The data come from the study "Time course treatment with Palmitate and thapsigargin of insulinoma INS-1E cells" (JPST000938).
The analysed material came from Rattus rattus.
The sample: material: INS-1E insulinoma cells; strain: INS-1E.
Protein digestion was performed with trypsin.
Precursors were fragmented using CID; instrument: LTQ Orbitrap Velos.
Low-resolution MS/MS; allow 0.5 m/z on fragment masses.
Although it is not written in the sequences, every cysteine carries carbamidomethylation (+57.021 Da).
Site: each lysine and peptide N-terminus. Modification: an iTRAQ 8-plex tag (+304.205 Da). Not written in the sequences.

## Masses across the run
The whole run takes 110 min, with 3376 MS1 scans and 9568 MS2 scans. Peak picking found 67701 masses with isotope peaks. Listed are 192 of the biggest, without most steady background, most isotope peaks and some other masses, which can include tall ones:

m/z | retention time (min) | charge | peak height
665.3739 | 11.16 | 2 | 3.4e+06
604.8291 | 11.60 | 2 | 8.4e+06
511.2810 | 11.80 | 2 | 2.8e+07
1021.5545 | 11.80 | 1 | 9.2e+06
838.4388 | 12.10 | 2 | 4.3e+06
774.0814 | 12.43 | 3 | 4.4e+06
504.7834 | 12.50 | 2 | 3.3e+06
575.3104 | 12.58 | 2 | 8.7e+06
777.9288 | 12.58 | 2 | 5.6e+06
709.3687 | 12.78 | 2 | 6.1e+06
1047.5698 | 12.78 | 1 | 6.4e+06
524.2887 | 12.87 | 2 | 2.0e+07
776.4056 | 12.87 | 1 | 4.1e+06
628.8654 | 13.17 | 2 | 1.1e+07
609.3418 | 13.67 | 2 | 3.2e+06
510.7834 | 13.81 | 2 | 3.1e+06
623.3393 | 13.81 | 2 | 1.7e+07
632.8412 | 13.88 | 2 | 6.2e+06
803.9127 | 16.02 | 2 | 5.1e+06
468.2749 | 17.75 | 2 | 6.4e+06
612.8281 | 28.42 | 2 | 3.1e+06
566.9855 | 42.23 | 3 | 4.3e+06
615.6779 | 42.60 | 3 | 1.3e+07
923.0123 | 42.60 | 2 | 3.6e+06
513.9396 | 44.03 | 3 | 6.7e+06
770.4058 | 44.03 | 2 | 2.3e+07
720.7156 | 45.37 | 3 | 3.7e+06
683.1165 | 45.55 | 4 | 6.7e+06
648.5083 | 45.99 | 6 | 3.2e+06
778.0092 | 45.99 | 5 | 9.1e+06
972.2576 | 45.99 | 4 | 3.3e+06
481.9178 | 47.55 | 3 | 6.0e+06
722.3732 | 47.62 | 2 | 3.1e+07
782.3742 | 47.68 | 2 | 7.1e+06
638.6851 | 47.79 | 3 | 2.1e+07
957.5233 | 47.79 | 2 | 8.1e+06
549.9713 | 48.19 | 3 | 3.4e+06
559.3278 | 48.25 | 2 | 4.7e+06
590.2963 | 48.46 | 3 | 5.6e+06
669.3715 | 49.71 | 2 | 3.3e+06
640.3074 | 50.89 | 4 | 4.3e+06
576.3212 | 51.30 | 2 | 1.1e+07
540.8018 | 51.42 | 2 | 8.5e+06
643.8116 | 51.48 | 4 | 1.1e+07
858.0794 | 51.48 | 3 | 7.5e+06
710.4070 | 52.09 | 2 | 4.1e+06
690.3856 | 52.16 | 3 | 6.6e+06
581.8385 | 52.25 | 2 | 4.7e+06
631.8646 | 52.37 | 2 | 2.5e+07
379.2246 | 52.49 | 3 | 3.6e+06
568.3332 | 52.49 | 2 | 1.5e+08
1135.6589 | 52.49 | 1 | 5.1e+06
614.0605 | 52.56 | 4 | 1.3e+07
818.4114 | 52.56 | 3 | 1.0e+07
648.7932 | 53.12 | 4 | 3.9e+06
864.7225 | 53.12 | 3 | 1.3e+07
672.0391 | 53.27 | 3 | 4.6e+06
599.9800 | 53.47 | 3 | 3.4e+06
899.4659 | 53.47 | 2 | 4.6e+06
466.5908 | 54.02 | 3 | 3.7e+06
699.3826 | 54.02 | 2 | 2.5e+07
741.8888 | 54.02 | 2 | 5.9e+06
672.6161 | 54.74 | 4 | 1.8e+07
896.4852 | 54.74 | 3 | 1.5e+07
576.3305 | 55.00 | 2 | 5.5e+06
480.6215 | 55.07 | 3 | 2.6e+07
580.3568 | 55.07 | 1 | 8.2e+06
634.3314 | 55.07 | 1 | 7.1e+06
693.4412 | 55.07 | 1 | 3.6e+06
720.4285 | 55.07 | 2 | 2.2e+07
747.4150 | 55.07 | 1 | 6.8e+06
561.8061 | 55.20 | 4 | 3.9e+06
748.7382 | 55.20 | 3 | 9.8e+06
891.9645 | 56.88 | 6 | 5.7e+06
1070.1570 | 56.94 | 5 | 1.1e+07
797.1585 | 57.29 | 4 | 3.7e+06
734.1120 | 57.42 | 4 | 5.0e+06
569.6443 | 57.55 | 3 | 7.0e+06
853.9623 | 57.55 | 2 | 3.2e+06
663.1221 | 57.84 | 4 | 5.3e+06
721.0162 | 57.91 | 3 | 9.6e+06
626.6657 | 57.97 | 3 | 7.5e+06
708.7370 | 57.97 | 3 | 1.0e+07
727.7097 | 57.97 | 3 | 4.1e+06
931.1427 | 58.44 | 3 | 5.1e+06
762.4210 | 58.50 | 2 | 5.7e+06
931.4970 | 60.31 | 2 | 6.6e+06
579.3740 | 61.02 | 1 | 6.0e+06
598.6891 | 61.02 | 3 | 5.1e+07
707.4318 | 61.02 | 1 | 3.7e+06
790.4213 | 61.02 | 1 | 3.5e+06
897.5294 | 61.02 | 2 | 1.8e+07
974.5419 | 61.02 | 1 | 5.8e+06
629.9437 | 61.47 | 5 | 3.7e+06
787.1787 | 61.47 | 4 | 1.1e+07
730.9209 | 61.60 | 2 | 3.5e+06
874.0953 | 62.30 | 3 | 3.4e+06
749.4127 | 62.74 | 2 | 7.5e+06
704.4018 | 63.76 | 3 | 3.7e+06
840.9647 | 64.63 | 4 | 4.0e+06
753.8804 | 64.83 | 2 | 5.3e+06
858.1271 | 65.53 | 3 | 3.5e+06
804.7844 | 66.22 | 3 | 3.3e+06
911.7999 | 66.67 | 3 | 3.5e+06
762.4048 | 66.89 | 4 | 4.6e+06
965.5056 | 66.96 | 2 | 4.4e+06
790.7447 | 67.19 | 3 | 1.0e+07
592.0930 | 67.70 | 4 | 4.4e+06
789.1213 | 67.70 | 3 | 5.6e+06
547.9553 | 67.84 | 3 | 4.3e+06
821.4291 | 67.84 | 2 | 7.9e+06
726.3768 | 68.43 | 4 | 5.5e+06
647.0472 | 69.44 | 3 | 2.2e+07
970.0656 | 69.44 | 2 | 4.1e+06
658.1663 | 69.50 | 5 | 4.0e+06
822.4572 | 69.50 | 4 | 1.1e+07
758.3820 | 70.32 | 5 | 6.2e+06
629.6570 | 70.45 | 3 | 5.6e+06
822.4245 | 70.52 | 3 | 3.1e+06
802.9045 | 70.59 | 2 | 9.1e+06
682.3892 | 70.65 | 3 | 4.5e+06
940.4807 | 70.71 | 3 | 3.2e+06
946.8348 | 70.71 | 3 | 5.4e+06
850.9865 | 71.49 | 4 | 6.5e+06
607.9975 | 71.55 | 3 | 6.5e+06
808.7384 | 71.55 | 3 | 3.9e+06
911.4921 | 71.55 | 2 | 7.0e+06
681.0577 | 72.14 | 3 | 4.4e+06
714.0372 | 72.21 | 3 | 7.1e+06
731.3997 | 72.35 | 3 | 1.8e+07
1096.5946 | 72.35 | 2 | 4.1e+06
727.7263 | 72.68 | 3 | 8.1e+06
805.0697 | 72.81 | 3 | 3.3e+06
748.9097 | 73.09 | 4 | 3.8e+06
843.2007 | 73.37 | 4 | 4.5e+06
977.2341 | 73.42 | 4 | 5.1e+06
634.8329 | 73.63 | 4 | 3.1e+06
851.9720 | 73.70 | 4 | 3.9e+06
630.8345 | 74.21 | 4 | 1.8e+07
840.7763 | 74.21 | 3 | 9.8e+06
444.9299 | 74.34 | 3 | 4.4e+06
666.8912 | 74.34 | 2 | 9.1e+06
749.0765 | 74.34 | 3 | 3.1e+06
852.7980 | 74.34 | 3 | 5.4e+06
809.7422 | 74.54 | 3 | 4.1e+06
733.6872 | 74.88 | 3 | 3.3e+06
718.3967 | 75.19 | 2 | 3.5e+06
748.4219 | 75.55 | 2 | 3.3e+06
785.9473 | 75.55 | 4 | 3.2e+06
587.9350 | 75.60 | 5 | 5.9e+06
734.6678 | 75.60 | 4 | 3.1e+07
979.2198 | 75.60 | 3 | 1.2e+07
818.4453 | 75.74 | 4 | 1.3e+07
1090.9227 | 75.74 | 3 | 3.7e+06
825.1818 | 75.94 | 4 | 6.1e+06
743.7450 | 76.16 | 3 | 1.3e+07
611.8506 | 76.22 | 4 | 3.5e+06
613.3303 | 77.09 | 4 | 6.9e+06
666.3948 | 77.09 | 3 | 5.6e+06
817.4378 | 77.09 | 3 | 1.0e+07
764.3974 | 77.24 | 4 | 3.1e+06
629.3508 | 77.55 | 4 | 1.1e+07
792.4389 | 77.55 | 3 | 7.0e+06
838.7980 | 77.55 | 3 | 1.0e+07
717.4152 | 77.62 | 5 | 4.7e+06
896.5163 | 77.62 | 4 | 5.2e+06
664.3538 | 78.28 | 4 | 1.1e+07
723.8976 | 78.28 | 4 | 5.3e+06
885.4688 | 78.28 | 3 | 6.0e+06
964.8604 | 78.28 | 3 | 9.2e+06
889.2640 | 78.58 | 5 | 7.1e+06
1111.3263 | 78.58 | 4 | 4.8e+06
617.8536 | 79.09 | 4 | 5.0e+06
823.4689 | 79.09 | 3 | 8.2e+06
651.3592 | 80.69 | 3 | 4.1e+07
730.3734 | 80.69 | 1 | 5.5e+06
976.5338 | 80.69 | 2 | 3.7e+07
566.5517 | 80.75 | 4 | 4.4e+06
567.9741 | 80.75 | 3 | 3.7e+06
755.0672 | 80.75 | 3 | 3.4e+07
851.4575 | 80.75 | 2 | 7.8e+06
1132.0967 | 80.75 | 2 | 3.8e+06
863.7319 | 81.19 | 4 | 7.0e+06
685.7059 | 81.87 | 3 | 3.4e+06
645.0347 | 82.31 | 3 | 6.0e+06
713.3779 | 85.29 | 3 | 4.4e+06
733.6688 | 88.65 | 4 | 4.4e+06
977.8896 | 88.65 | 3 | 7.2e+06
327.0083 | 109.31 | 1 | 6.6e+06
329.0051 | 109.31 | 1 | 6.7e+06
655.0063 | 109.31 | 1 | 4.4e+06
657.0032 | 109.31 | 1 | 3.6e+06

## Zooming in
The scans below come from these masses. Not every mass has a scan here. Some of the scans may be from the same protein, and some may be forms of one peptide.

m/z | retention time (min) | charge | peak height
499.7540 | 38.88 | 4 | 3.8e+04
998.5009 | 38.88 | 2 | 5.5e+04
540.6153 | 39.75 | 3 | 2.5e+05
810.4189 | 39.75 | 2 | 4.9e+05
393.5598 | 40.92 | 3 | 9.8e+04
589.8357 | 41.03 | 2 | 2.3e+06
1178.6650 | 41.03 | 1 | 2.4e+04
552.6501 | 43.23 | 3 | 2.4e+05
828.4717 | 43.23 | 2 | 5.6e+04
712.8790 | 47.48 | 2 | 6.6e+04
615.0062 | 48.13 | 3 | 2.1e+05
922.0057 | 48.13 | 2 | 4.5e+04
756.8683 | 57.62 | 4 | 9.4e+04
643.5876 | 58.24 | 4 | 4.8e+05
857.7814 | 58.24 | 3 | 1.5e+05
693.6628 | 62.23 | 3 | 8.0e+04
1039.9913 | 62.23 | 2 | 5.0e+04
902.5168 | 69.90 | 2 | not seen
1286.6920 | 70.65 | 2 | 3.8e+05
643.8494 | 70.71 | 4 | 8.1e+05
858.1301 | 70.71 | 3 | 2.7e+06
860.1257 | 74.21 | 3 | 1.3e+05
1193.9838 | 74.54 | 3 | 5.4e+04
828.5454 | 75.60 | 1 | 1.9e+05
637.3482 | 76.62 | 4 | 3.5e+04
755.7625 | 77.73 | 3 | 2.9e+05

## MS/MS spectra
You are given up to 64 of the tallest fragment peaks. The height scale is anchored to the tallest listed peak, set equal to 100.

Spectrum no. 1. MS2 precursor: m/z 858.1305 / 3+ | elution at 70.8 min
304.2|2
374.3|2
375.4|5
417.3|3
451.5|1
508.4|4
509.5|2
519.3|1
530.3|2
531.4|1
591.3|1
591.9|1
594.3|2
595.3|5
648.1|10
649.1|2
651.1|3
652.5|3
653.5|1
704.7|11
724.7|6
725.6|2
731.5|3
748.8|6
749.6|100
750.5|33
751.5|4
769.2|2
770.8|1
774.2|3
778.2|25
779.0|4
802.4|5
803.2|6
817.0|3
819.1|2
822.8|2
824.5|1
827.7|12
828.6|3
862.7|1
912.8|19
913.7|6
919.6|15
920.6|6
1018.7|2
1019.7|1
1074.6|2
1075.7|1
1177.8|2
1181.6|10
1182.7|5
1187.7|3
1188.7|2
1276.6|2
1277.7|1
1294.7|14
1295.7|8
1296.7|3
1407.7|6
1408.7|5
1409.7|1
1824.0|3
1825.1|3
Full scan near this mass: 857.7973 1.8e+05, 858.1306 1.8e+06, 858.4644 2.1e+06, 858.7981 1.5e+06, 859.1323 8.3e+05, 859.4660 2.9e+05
Ions assigned: 375.4 is y5(2+), 508.4 is y2, 509.5 is y2 13C, 595.3 is y3, 648.1 is y10(2+), 652.5 is y4, 653.5 is y4 13C, 704.7 is y11(2+), 731.5 is y5-H2O, 749.6 is y5, 750.5 is y5 13C, 778.2 is b10(2+), 827.7 is b11(2+), 912.8 is b13(2+), 919.6 is y7, 920.6 is y7 13C, 1181.6 is y9, 1182.7 is y9 13C, 1294.7 is y10, 1295.7 is y10 13C, 1407.7 is y11, 1408.7 is y11 13C, 1824.0 is b13, 1825.1 is b13 13C
Proposed sequence: TIEECEVILM[Dioxidation]VGLPGSGK 90%

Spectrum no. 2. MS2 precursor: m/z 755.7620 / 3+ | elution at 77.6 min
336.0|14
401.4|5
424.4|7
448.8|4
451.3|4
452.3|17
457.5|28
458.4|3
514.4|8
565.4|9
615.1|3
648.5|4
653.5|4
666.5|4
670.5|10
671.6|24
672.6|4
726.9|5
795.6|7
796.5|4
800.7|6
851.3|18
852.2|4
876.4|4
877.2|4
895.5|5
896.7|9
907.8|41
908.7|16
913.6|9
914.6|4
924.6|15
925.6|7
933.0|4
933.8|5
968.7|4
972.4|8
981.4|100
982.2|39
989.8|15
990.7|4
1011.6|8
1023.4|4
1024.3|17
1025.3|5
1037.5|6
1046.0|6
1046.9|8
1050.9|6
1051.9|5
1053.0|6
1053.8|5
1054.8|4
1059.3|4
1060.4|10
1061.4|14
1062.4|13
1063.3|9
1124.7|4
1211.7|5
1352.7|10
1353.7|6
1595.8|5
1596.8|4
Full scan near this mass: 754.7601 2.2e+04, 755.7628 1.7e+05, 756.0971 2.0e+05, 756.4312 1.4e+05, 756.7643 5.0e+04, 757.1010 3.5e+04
Ions assigned: 336.0 is y5(2+), 401.4 is y3, 424.4 is a1, 452.3 is b1, 457.5 is y7(2+), 514.4 is y4, 565.4 is b2, 615.1 is y10(2+), 648.5 is b3-H2O, 653.5 is y5-NH3, 666.5 is b3, 670.5 is y5, 671.6 is y11(2+), 726.9 is y12-H2O(2+), 795.6 is b4, 796.5 is b4 13C, 800.7 is y13(2+), 851.3 is y14(2+), 895.5 is y7-H2O, 896.7 is y7-NH3 or a5, 907.8 is y15(2+), 913.6 is y7, 914.6 is y7 13C, 924.6 is b5, 925.6 is b5 13C, 933.0 is b13(2+), 981.4 is b14-NH3(2+), 989.8 is b14(2+), 1011.6 is y8-NH3, 1037.5 is b6, 1046.0 is b15(2+), 1124.7 is b7, 1211.7 is y10-NH3, 1352.7 is b9, 1353.7 is b9 13C, 1595.8 is b11, 1596.8 is b11 13C
Proposed sequence: FLTEELSLDQDRIIIR 99%

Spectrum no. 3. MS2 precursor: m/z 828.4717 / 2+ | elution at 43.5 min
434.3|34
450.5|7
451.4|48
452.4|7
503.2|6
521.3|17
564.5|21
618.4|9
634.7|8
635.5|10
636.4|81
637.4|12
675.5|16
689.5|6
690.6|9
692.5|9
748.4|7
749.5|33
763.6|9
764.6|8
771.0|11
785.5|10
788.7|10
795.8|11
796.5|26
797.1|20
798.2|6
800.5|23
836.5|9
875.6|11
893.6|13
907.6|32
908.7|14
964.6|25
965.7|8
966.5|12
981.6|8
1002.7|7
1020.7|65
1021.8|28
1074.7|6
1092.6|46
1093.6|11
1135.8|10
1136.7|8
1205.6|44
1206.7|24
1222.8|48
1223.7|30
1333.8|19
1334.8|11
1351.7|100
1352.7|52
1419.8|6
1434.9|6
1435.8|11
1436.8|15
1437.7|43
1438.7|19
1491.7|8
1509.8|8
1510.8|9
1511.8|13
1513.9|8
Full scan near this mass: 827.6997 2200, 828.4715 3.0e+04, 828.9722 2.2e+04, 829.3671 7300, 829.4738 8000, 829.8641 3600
Ions assigned: 434.3 is b1, 451.4 is y1, 452.4 is y1 13C, 503.2 is b2-H2O, 521.3 is b2, 564.5 is y2, 618.4 is b3-H2O, 636.4 is b3, 637.4 is b3 13C, 675.5 is y3-NH3, 692.5 is y3, 749.5 is b4, 763.6 is y4, 836.5 is b5, 875.6 is b6-H2O, 893.6 is b6, 907.6 is y6, 908.7 is y6 13C, 964.6 is b7, 965.7 is b7 13C, 1002.7 is y7-H2O, 1020.7 is y7, 1021.8 is y7 13C, 1074.7 is b8-H2O, 1092.6 is b8, 1093.6 is b8 13C, 1135.8 is y8, 1136.7 is y8 13C, 1205.6 is b9, 1206.7 is b9 13C, 1222.8 is y9, 1223.7 is y9 13C
Proposed sequence: ESDLSGAQIK 99%

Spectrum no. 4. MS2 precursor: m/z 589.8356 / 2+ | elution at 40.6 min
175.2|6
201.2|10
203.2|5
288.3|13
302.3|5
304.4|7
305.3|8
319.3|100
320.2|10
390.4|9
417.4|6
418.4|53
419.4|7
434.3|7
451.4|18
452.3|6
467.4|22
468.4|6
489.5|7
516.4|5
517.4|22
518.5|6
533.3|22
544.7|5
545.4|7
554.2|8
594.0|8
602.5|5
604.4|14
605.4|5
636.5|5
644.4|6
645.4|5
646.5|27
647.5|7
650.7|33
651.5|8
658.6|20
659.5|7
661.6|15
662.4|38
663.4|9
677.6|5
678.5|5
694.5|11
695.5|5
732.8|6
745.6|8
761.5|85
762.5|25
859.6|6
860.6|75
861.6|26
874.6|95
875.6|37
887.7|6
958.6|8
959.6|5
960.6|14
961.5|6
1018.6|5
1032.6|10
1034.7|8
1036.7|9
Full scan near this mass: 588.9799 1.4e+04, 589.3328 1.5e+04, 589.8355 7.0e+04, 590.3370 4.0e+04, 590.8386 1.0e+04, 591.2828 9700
Ions assigned: 175.2 is y1, 302.3 is y3-NH3, 319.3 is y3, 390.4 is a1, 418.4 is b1, 419.4 is b1 13C, 434.3 is y4, 489.5 is a2, 516.4 is y5-NH3, 517.4 is b2, 518.5 is b2 13C, 533.3 is y5, 644.4 is y6-H2O, 646.5 is b3, 647.5 is b3 13C, 662.4 is y6, 663.4 is y6 13C, 745.6 is b4, 761.5 is y7, 762.5 is y7 13C, 860.6 is b5, 861.6 is b5 13C
Proposed sequence: LVEVDSGR 99%

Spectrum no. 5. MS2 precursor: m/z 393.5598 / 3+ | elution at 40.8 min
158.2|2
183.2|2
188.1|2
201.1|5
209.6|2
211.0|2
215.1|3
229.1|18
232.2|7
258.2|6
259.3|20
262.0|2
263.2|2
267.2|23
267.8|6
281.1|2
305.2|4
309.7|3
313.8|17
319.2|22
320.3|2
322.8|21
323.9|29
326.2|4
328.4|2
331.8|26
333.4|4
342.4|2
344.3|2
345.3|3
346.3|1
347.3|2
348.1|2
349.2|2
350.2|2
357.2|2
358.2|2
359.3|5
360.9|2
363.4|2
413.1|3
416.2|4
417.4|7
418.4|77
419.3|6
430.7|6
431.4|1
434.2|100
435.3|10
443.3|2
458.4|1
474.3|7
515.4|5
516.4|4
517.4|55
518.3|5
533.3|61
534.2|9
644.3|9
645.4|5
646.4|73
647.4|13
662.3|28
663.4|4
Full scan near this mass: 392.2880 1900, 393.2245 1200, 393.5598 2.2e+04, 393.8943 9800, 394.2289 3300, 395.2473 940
Same neutral mass as scan 4, in a different charge state and at about the same time. Shared peaks include that scan's b1, b2, b3, y3, y4, y5 and y6.
Ions assigned: 215.1 is y2-NH3, 232.2 is y2, 267.2 is y5(2+), 319.2 is y3, 322.8 is y6-H2O(2+), 323.9 is b3(2+), 331.8 is y6(2+), 416.2 is y4-H2O, 418.4 is b1, 419.3 is b1 13C, 434.2 is y4, 435.3 is y4 13C, 474.3 is b6(2+), 517.4 is b2, 518.3 is b2 13C, 533.3 is y5, 534.2 is y5 13C, 644.3 is y6-H2O, 646.4 is b3, 647.4 is b3 13C, 662.3 is y6, 663.4 is y6 13C
Proposed sequence: LVEVDSGR 99%

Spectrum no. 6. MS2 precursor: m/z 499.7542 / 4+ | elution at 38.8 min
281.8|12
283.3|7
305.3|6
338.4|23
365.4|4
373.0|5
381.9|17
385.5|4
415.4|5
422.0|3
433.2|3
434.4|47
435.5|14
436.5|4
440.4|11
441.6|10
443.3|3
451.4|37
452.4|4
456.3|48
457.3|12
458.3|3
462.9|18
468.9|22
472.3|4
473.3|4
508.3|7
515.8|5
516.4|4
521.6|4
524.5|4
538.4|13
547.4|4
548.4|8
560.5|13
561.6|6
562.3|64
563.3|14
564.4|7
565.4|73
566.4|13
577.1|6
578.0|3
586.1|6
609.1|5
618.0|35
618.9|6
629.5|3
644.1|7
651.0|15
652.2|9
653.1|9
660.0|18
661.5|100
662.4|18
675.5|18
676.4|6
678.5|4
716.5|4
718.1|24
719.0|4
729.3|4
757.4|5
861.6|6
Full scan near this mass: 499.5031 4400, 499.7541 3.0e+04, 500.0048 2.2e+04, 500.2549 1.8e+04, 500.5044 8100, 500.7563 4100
Ions assigned: 281.8 is b2(2+), 338.4 is b3(2+), 381.9 is b4(2+), 434.4 is b1, 435.5 is b1 13C, 451.4 is y1, 452.4 is y1 13C, 547.4 is y2-H2O, 548.4 is y2-NH3, 560.5 is y6(2+), 562.3 is b2, 563.3 is b2 13C, 565.4 is y2, 566.4 is y2 13C, 618.0 is y7(2+), 651.0 is b8-H2O(2+), 660.0 is b8(2+), 661.5 is y8(2+), 675.5 is b3, 676.4 is b3 13C, 678.5 is y3, 718.1 is y9(2+)
Proposed sequence: EQLSDM[Dioxidation]MM[Oxidation]INK 35%; alternatively EQLSDMM[Dioxidation]M[Oxidation]INK 35%; alternatively EQLSDM[Dioxidation]M[Oxidation]MINK 20%
The site of the modification is ambiguous.

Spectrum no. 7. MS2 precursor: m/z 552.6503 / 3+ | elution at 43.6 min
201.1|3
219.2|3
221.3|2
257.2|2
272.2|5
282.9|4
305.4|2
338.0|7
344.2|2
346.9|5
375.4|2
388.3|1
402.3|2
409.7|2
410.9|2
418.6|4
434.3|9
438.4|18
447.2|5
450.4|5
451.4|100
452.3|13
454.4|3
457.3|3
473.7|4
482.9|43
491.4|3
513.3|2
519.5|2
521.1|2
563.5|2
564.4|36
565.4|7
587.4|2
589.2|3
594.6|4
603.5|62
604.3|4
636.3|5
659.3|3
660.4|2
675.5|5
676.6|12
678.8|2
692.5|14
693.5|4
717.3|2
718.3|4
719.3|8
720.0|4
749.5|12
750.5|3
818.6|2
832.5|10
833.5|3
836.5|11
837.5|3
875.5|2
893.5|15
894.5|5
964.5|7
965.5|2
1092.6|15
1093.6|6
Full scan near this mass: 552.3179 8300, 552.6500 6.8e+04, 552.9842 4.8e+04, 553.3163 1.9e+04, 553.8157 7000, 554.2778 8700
The same neutral mass as scan 3, in a different charge state and at about the same time. Recurring here: scan 3's b4, b5, b6, b7, b8, y1, y2 and y3.
Ions assigned: 282.9 is y2(2+), 346.9 is y3(2+), 409.7 is b5-H2O(2+), 434.3 is b1 or y1-NH3, 438.4 is b6-H2O(2+), 451.4 is y1, 452.3 is y1 13C, 454.4 is y6(2+), 482.9 is b7(2+), 564.4 is y2, 565.4 is y2 13C, 603.5 is b9(2+), 636.3 is b3, 675.5 is y3-NH3, 692.5 is y3, 693.5 is y3 13C, 749.5 is b4, 750.5 is b4 13C, 836.5 is b5, 837.5 is b5 13C, 893.5 is b6, 894.5 is b6 13C, 964.5 is b7, 965.5 is b7 13C, 1092.6 is b8, 1093.6 is b8 13C
Proposed sequence: ESDLSGAQIK 99%

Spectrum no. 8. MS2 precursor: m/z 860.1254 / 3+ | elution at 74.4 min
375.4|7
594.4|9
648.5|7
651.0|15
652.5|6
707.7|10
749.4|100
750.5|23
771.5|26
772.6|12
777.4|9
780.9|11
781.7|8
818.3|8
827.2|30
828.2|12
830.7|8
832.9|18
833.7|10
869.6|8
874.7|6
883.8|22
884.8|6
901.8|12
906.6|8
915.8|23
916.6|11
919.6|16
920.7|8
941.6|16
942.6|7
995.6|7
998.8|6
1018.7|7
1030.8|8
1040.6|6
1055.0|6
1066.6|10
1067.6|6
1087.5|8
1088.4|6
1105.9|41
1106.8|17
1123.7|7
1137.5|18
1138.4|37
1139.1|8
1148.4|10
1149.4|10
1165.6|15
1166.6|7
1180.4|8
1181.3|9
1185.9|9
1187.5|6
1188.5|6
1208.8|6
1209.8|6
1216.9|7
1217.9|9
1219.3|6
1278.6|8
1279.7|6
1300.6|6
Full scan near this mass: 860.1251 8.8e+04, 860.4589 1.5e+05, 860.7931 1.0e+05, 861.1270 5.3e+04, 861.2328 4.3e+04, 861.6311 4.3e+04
Ions assigned: none
Proposed sequence: unknown

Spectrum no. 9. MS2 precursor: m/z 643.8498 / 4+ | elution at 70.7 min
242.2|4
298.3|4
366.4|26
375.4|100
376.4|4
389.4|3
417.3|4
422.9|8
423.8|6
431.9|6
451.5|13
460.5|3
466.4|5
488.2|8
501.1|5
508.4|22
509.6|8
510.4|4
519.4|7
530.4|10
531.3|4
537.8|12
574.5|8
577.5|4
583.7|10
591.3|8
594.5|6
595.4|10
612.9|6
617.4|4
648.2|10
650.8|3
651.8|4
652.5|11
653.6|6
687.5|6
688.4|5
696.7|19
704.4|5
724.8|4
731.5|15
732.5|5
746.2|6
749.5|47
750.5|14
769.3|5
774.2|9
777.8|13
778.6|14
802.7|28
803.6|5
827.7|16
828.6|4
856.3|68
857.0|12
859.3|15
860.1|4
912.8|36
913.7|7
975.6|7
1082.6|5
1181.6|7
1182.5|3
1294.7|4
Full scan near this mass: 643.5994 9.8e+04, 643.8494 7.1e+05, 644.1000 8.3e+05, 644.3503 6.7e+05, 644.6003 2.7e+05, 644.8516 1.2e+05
The same neutral mass as scan 1, in a different charge state and at about the same time. Shared peaks include that scan's y3, y4, y5, y5(2+), y9, y10, y10(2+) and y11(2+).
Ions assigned: 298.3 is y3(2+), 375.4 is y5(2+), 431.9 is y6(2+), 451.5 is y1, 508.4 is y2, 519.4 is b2, 577.5 is y3-H2O, 591.3 is y9(2+), 595.4 is y3, 648.2 is y10(2+), 652.5 is y4, 687.5 is b9-H2O(2+), 696.7 is b9(2+), 704.4 is y11(2+), 731.5 is y5-H2O, 749.5 is y5, 750.5 is y5 13C, 777.8 is b10(2+) or b4, 827.7 is b11(2+), 856.3 is b12(2+), 912.8 is b13(2+), 1181.6 is y9, 1182.5 is y9 13C, 1294.7 is y10
Proposed sequence: TIEECEVILM[Dioxidation]VGLPGSGK 90%

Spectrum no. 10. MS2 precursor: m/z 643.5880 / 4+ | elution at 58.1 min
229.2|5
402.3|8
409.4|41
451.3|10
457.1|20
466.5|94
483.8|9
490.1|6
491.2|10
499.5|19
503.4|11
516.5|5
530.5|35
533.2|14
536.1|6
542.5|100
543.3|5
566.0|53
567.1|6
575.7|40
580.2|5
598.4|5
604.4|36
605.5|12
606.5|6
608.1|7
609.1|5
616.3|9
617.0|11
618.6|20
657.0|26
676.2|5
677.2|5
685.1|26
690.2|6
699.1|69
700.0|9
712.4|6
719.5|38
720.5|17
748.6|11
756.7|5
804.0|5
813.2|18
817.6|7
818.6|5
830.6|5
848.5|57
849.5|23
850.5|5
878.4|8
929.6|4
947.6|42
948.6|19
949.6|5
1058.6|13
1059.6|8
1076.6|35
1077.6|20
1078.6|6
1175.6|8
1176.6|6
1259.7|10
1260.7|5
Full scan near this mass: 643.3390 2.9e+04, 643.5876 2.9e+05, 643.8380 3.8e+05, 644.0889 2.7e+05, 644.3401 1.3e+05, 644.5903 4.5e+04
Ions assigned: 402.3 is y3, 409.4 is b4(2+), 503.4 is y4, 530.5 is b6(2+), 542.5 is b11(3+), 566.0 is b7(2+), 575.7 is b12(3+), 604.4 is y5, 605.5 is y5 13C, 657.0 is y11(2+) or b14(3+), 699.1 is b9(2+), 719.5 is y6, 720.5 is y6 13C, 804.0 is b11-H2O(2+), 813.2 is b11(2+), 817.6 is b4, 818.6 is b4 13C, 830.6 is y7-H2O, 848.5 is y7, 849.5 is y7 13C, 878.4 is y15(2+), 947.6 is y8, 948.6 is y8 13C, 1058.6 is y9-H2O, 1076.6 is y9, 1175.6 is y10, 1176.6 is y10 13C, 1259.7 is b8, 1260.7 is b8 13C
Proposed sequence: LRQDLEAEHVEVEDTTLNR 99%

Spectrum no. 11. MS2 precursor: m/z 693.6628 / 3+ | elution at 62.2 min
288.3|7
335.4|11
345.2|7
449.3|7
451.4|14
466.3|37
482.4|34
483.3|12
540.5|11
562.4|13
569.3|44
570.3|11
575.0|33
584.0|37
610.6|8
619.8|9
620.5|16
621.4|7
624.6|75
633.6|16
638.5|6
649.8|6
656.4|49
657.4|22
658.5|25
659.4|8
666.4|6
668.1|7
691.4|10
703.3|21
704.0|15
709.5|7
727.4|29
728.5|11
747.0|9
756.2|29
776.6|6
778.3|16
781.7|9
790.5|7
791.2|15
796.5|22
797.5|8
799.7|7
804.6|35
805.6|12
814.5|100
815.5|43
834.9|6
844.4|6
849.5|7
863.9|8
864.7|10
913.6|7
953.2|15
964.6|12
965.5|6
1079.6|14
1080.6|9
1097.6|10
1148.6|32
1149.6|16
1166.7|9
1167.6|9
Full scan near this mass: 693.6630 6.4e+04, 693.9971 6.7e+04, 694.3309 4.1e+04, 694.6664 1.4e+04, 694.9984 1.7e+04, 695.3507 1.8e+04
Ions assigned: 335.4 is y2, 449.3 is b2, 482.4 is y3, 483.3 is y3 13C, 540.5 is b7(2+), 562.4 is b3, 569.3 is y4, 570.3 is y4 13C, 575.0 is b8-H2O(2+), 584.0 is b8(2+), 624.6 is b9-H2O(2+), 633.6 is b9(2+), 656.4 is y5, 657.4 is y5 13C, 668.1 is b10-H2O(2+), 691.4 is b4, 709.5 is y6-H2O, 727.4 is y6, 728.5 is y6 13C, 747.0 is b12-H2O(2+), 756.2 is b12(2+), 776.6 is a5, 790.5 is b13-H2O(2+), 796.5 is y7-H2O, 797.5 is y7-H2O 13C, 799.7 is b13(2+), 804.6 is b5, 805.6 is b5 13C, 814.5 is y7, 815.5 is y7 13C, 863.9 is b14-H2O(2+), 913.6 is y8, 953.2 is b15(2+), 964.6 is b6, 965.5 is b6 13C, 1079.6 is b7, 1080.6 is b7 13C, 1148.6 is b8-H2O, 1149.6 is b8-H2O 13C, 1166.7 is b8
Proposed sequence: GSLELCDSVSASSFCR 99%

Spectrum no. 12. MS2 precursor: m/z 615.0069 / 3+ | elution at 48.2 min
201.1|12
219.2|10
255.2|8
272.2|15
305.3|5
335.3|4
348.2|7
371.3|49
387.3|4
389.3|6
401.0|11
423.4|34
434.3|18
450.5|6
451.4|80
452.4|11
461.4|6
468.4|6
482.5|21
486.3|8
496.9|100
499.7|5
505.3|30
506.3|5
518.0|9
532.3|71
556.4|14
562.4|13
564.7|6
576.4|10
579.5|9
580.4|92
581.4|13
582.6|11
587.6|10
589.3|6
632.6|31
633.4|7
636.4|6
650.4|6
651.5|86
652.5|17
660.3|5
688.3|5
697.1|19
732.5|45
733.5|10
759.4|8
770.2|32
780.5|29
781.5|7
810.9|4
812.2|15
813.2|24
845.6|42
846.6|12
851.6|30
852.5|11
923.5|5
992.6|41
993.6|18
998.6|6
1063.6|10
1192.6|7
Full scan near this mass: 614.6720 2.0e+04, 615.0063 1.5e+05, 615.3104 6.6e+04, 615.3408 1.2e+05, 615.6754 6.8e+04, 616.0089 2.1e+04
Ions assigned: 423.4 is b5(2+), 434.3 is b1, 451.4 is y1, 452.4 is y1 13C, 496.9 is b6(2+), 499.7 is y6(2+), 505.3 is b2, 506.3 is b2 13C, 532.3 is b7(2+), 556.4 is y7(2+), 562.4 is y2-H2O, 576.4 is a3, 580.4 is y2, 581.4 is y2 13C, 632.6 is b9(2+), 651.5 is y3, 652.5 is y3 13C, 697.1 is b10(2+), 732.5 is b4, 733.5 is b4 13C, 780.5 is y4, 781.5 is y4 13C, 845.6 is b5, 846.6 is b5 13C, 851.6 is y5, 852.5 is y5 13C, 992.6 is b6, 993.6 is b6 13C, 998.6 is y6, 1063.6 is b7, 1192.6 is b8
Proposed sequence: EAVQLM[Oxidation]AEAEK 99%

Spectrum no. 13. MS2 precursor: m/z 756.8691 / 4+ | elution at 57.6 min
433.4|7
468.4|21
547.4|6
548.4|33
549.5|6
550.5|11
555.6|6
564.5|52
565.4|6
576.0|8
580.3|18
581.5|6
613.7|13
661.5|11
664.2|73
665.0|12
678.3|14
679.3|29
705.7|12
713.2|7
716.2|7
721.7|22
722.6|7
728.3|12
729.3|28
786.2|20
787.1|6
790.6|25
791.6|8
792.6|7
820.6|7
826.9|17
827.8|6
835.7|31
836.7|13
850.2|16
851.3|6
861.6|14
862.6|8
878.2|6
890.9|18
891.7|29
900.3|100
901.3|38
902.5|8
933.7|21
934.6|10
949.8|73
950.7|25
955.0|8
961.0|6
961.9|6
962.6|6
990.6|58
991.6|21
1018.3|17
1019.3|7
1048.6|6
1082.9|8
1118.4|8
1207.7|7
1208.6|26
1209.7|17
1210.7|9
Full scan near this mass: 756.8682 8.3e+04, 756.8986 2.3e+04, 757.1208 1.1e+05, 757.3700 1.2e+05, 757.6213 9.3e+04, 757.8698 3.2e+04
Ions assigned: 433.4 is b1, 548.4 is b2, 549.5 is b2 13C, 564.5 is b7(2+), 613.7 is y10(2+) or b8(2+), 661.5 is b3, 664.2 is y11(2+), 679.3 is y17(3+), 721.7 is y12(2+), 728.3 is b10(2+), 786.2 is y13(2+), 790.6 is b4, 791.6 is b4 13C, 835.7 is y14(2+), 850.2 is b12(2+), 861.6 is b5, 862.6 is b5 13C, 900.3 is y15(2+), 949.8 is y16(2+), 962.6 is a6, 990.6 is b6, 991.6 is b6 13C, 1018.3 is y17(2+), 1082.9 is y18(2+), 1118.4 is y19(2+), 1207.7 is y10-H2O, 1208.6 is y10-NH3 or b8-H2O
Proposed sequence: QDLEAEHVEVEDTTLNRCATSFR 99%

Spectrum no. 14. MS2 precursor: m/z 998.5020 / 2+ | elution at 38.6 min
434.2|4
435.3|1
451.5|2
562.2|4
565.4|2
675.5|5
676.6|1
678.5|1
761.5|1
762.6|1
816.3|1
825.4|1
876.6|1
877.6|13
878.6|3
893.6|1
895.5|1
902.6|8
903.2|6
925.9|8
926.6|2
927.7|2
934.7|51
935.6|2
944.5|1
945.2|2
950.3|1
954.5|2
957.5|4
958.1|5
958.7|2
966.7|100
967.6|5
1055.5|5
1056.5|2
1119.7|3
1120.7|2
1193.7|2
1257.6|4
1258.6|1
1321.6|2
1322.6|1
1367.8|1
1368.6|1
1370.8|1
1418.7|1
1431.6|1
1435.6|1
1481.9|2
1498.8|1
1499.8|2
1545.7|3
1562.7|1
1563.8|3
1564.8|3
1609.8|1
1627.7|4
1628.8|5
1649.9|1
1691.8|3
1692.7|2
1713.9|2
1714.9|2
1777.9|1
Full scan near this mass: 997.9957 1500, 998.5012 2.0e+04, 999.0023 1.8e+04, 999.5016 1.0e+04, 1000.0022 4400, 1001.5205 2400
Ions assigned: 562.2 is b2, 565.4 is y2, 675.5 is b3, 676.6 is b3 13C, 877.6 is b5, 878.6 is b5 13C, 1119.7 is y6, 1120.7 is y6 13C, 1545.7 is b10
Proposed sequence: EQLSDMM[Dioxidation]M[Oxidation]INK 20%; alternatively EQLSDM[Dioxidation]MM[Oxidation]INK 20%; alternatively another sequence or form 60%
The site of the modification is ambiguous.

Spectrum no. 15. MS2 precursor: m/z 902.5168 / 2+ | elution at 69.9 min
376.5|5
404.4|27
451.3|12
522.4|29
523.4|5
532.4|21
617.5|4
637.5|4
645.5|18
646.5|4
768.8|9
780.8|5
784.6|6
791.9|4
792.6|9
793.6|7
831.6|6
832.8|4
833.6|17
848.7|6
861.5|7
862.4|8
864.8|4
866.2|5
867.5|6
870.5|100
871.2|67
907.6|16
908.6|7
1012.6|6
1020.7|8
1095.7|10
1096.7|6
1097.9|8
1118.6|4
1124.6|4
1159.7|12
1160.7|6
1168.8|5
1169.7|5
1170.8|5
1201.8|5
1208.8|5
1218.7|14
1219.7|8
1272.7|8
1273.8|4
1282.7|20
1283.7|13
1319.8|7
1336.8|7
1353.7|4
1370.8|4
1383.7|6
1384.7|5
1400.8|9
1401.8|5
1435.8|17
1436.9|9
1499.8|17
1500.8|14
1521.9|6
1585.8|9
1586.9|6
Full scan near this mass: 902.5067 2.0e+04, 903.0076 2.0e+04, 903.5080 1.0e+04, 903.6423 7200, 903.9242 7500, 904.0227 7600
Ions assigned: 376.5 is a1, 404.4 is b1, 451.3 is y1, 522.4 is y2, 523.4 is y2 13C, 532.4 is b2, 617.5 is a3, 637.5 is y3, 645.5 is b3, 646.5 is b3 13C, 792.6 is b4, 907.6 is b5, 908.6 is b5 13C, 1012.6 is y6, 1020.7 is b6, 1159.7 is y7, 1160.7 is y7 13C, 1272.7 is y8, 1273.8 is y8 13C, 1282.7 is b8, 1283.7 is b8 13C, 1336.8 is b9-NH3, 1353.7 is b9, 1383.7 is y9-NH3, 1384.7 is y9-NH3 13C, 1400.8 is y9, 1401.8 is y9 13C
Proposed sequence: VQIFDLM[Oxidation]DAK 90%

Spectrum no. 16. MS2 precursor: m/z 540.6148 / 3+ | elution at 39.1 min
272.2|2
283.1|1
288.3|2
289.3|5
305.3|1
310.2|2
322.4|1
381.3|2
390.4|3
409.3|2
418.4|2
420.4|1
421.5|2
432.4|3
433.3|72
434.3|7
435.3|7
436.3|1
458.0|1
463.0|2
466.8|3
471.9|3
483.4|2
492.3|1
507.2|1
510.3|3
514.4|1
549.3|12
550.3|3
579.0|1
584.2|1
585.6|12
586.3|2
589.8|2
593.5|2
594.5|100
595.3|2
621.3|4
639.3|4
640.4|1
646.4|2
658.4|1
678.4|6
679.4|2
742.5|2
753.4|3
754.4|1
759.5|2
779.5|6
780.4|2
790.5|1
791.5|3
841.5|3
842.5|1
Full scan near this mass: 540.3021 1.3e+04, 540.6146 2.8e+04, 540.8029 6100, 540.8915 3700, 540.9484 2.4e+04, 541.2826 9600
Ions assigned: 390.4 is y6(2+), 421.5 is b5(2+), 433.3 is b1, 434.3 is b1 13C, 471.9 is b6(2+), 549.3 is y4, 550.3 is y4 13C, 585.6 is y10-H2O(2+), 594.5 is y10(2+), 678.4 is y5, 679.4 is y5 13C, 742.5 is b4, 779.5 is y6, 780.4 is y6 13C, 841.5 is b5, 842.5 is b5 13C
Proposed sequence: QPPDVTENPYR 99%

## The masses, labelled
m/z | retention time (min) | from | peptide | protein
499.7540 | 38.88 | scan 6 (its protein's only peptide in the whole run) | EQLSDM[Dioxidation]MM[Oxidation]INK (site uncertain) | Iqgap1 (rests on one peptide)
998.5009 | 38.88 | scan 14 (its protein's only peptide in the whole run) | EQLSDMM[Dioxidation]M[Oxidation]INK (only a guess) | Iqgap1, if the peptide is right (rests on one peptide)
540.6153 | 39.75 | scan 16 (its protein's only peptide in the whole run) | QPPDVTENPYR | Cwf19l1 (rests on one peptide)
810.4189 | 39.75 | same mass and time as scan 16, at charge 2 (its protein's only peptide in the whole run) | QPPDVTENPYR | Cwf19l1 (rests on one peptide)
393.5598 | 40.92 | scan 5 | LVEVDSGR | Lmnb1
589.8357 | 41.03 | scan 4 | LVEVDSGR | Lmnb1
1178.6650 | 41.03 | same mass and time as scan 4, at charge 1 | LVEVDSGR | Lmnb1
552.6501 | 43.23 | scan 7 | ESDLSGAQIK | Lmnb1
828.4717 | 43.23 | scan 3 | ESDLSGAQIK | Lmnb1
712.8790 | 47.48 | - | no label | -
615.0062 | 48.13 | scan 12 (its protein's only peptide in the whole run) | EAVQLM[Oxidation]AEAEK | Napb (rests on one peptide)
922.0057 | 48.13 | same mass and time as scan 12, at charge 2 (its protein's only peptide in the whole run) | EAVQLM[Oxidation]AEAEK | Napb (rests on one peptide)
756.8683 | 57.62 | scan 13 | QDLEAEHVEVEDTTLNRCATSFR | Bola2
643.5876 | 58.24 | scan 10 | LRQDLEAEHVEVEDTTLNR | Bola2
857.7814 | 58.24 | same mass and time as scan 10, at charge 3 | LRQDLEAEHVEVEDTTLNR | Bola2
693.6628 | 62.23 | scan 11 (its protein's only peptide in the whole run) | GSLELCDSVSASSFCR | Imp3 (rests on one peptide)
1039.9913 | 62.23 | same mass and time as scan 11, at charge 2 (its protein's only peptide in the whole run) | GSLELCDSVSASSFCR | Imp3 (rests on one peptide)
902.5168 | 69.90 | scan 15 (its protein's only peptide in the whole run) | VQIFDLM[Oxidation]DAK | Nek7 (rests on one peptide)
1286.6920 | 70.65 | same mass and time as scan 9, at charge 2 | TIEECEVILM[Dioxidation]VGLPGSGK | Hnrnpul2
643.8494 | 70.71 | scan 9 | TIEECEVILM[Dioxidation]VGLPGSGK | Hnrnpul2
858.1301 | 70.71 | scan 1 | TIEECEVILM[Dioxidation]VGLPGSGK | Hnrnpul2
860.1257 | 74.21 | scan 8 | no label | -
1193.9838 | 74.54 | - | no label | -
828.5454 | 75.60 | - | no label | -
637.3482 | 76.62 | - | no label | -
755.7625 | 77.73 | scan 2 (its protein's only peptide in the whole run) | FLTEELSLDQDRIIIR | Ddt (rests on one peptide)

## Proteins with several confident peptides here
- Scans 3, 4, 5 and 7: 2 peptides of Lamin-B1 (Lmnb1, P70615, Rattus norvegicus). These scans cover residues 125-134 and 227-234 of its 587 residues.
- Scans 10 and 13: 2 peptides of BolA-like protein 2 (Bola2, D4A9P7, Rattus norvegicus). These scans cover residues 12-36 of its 86 residues.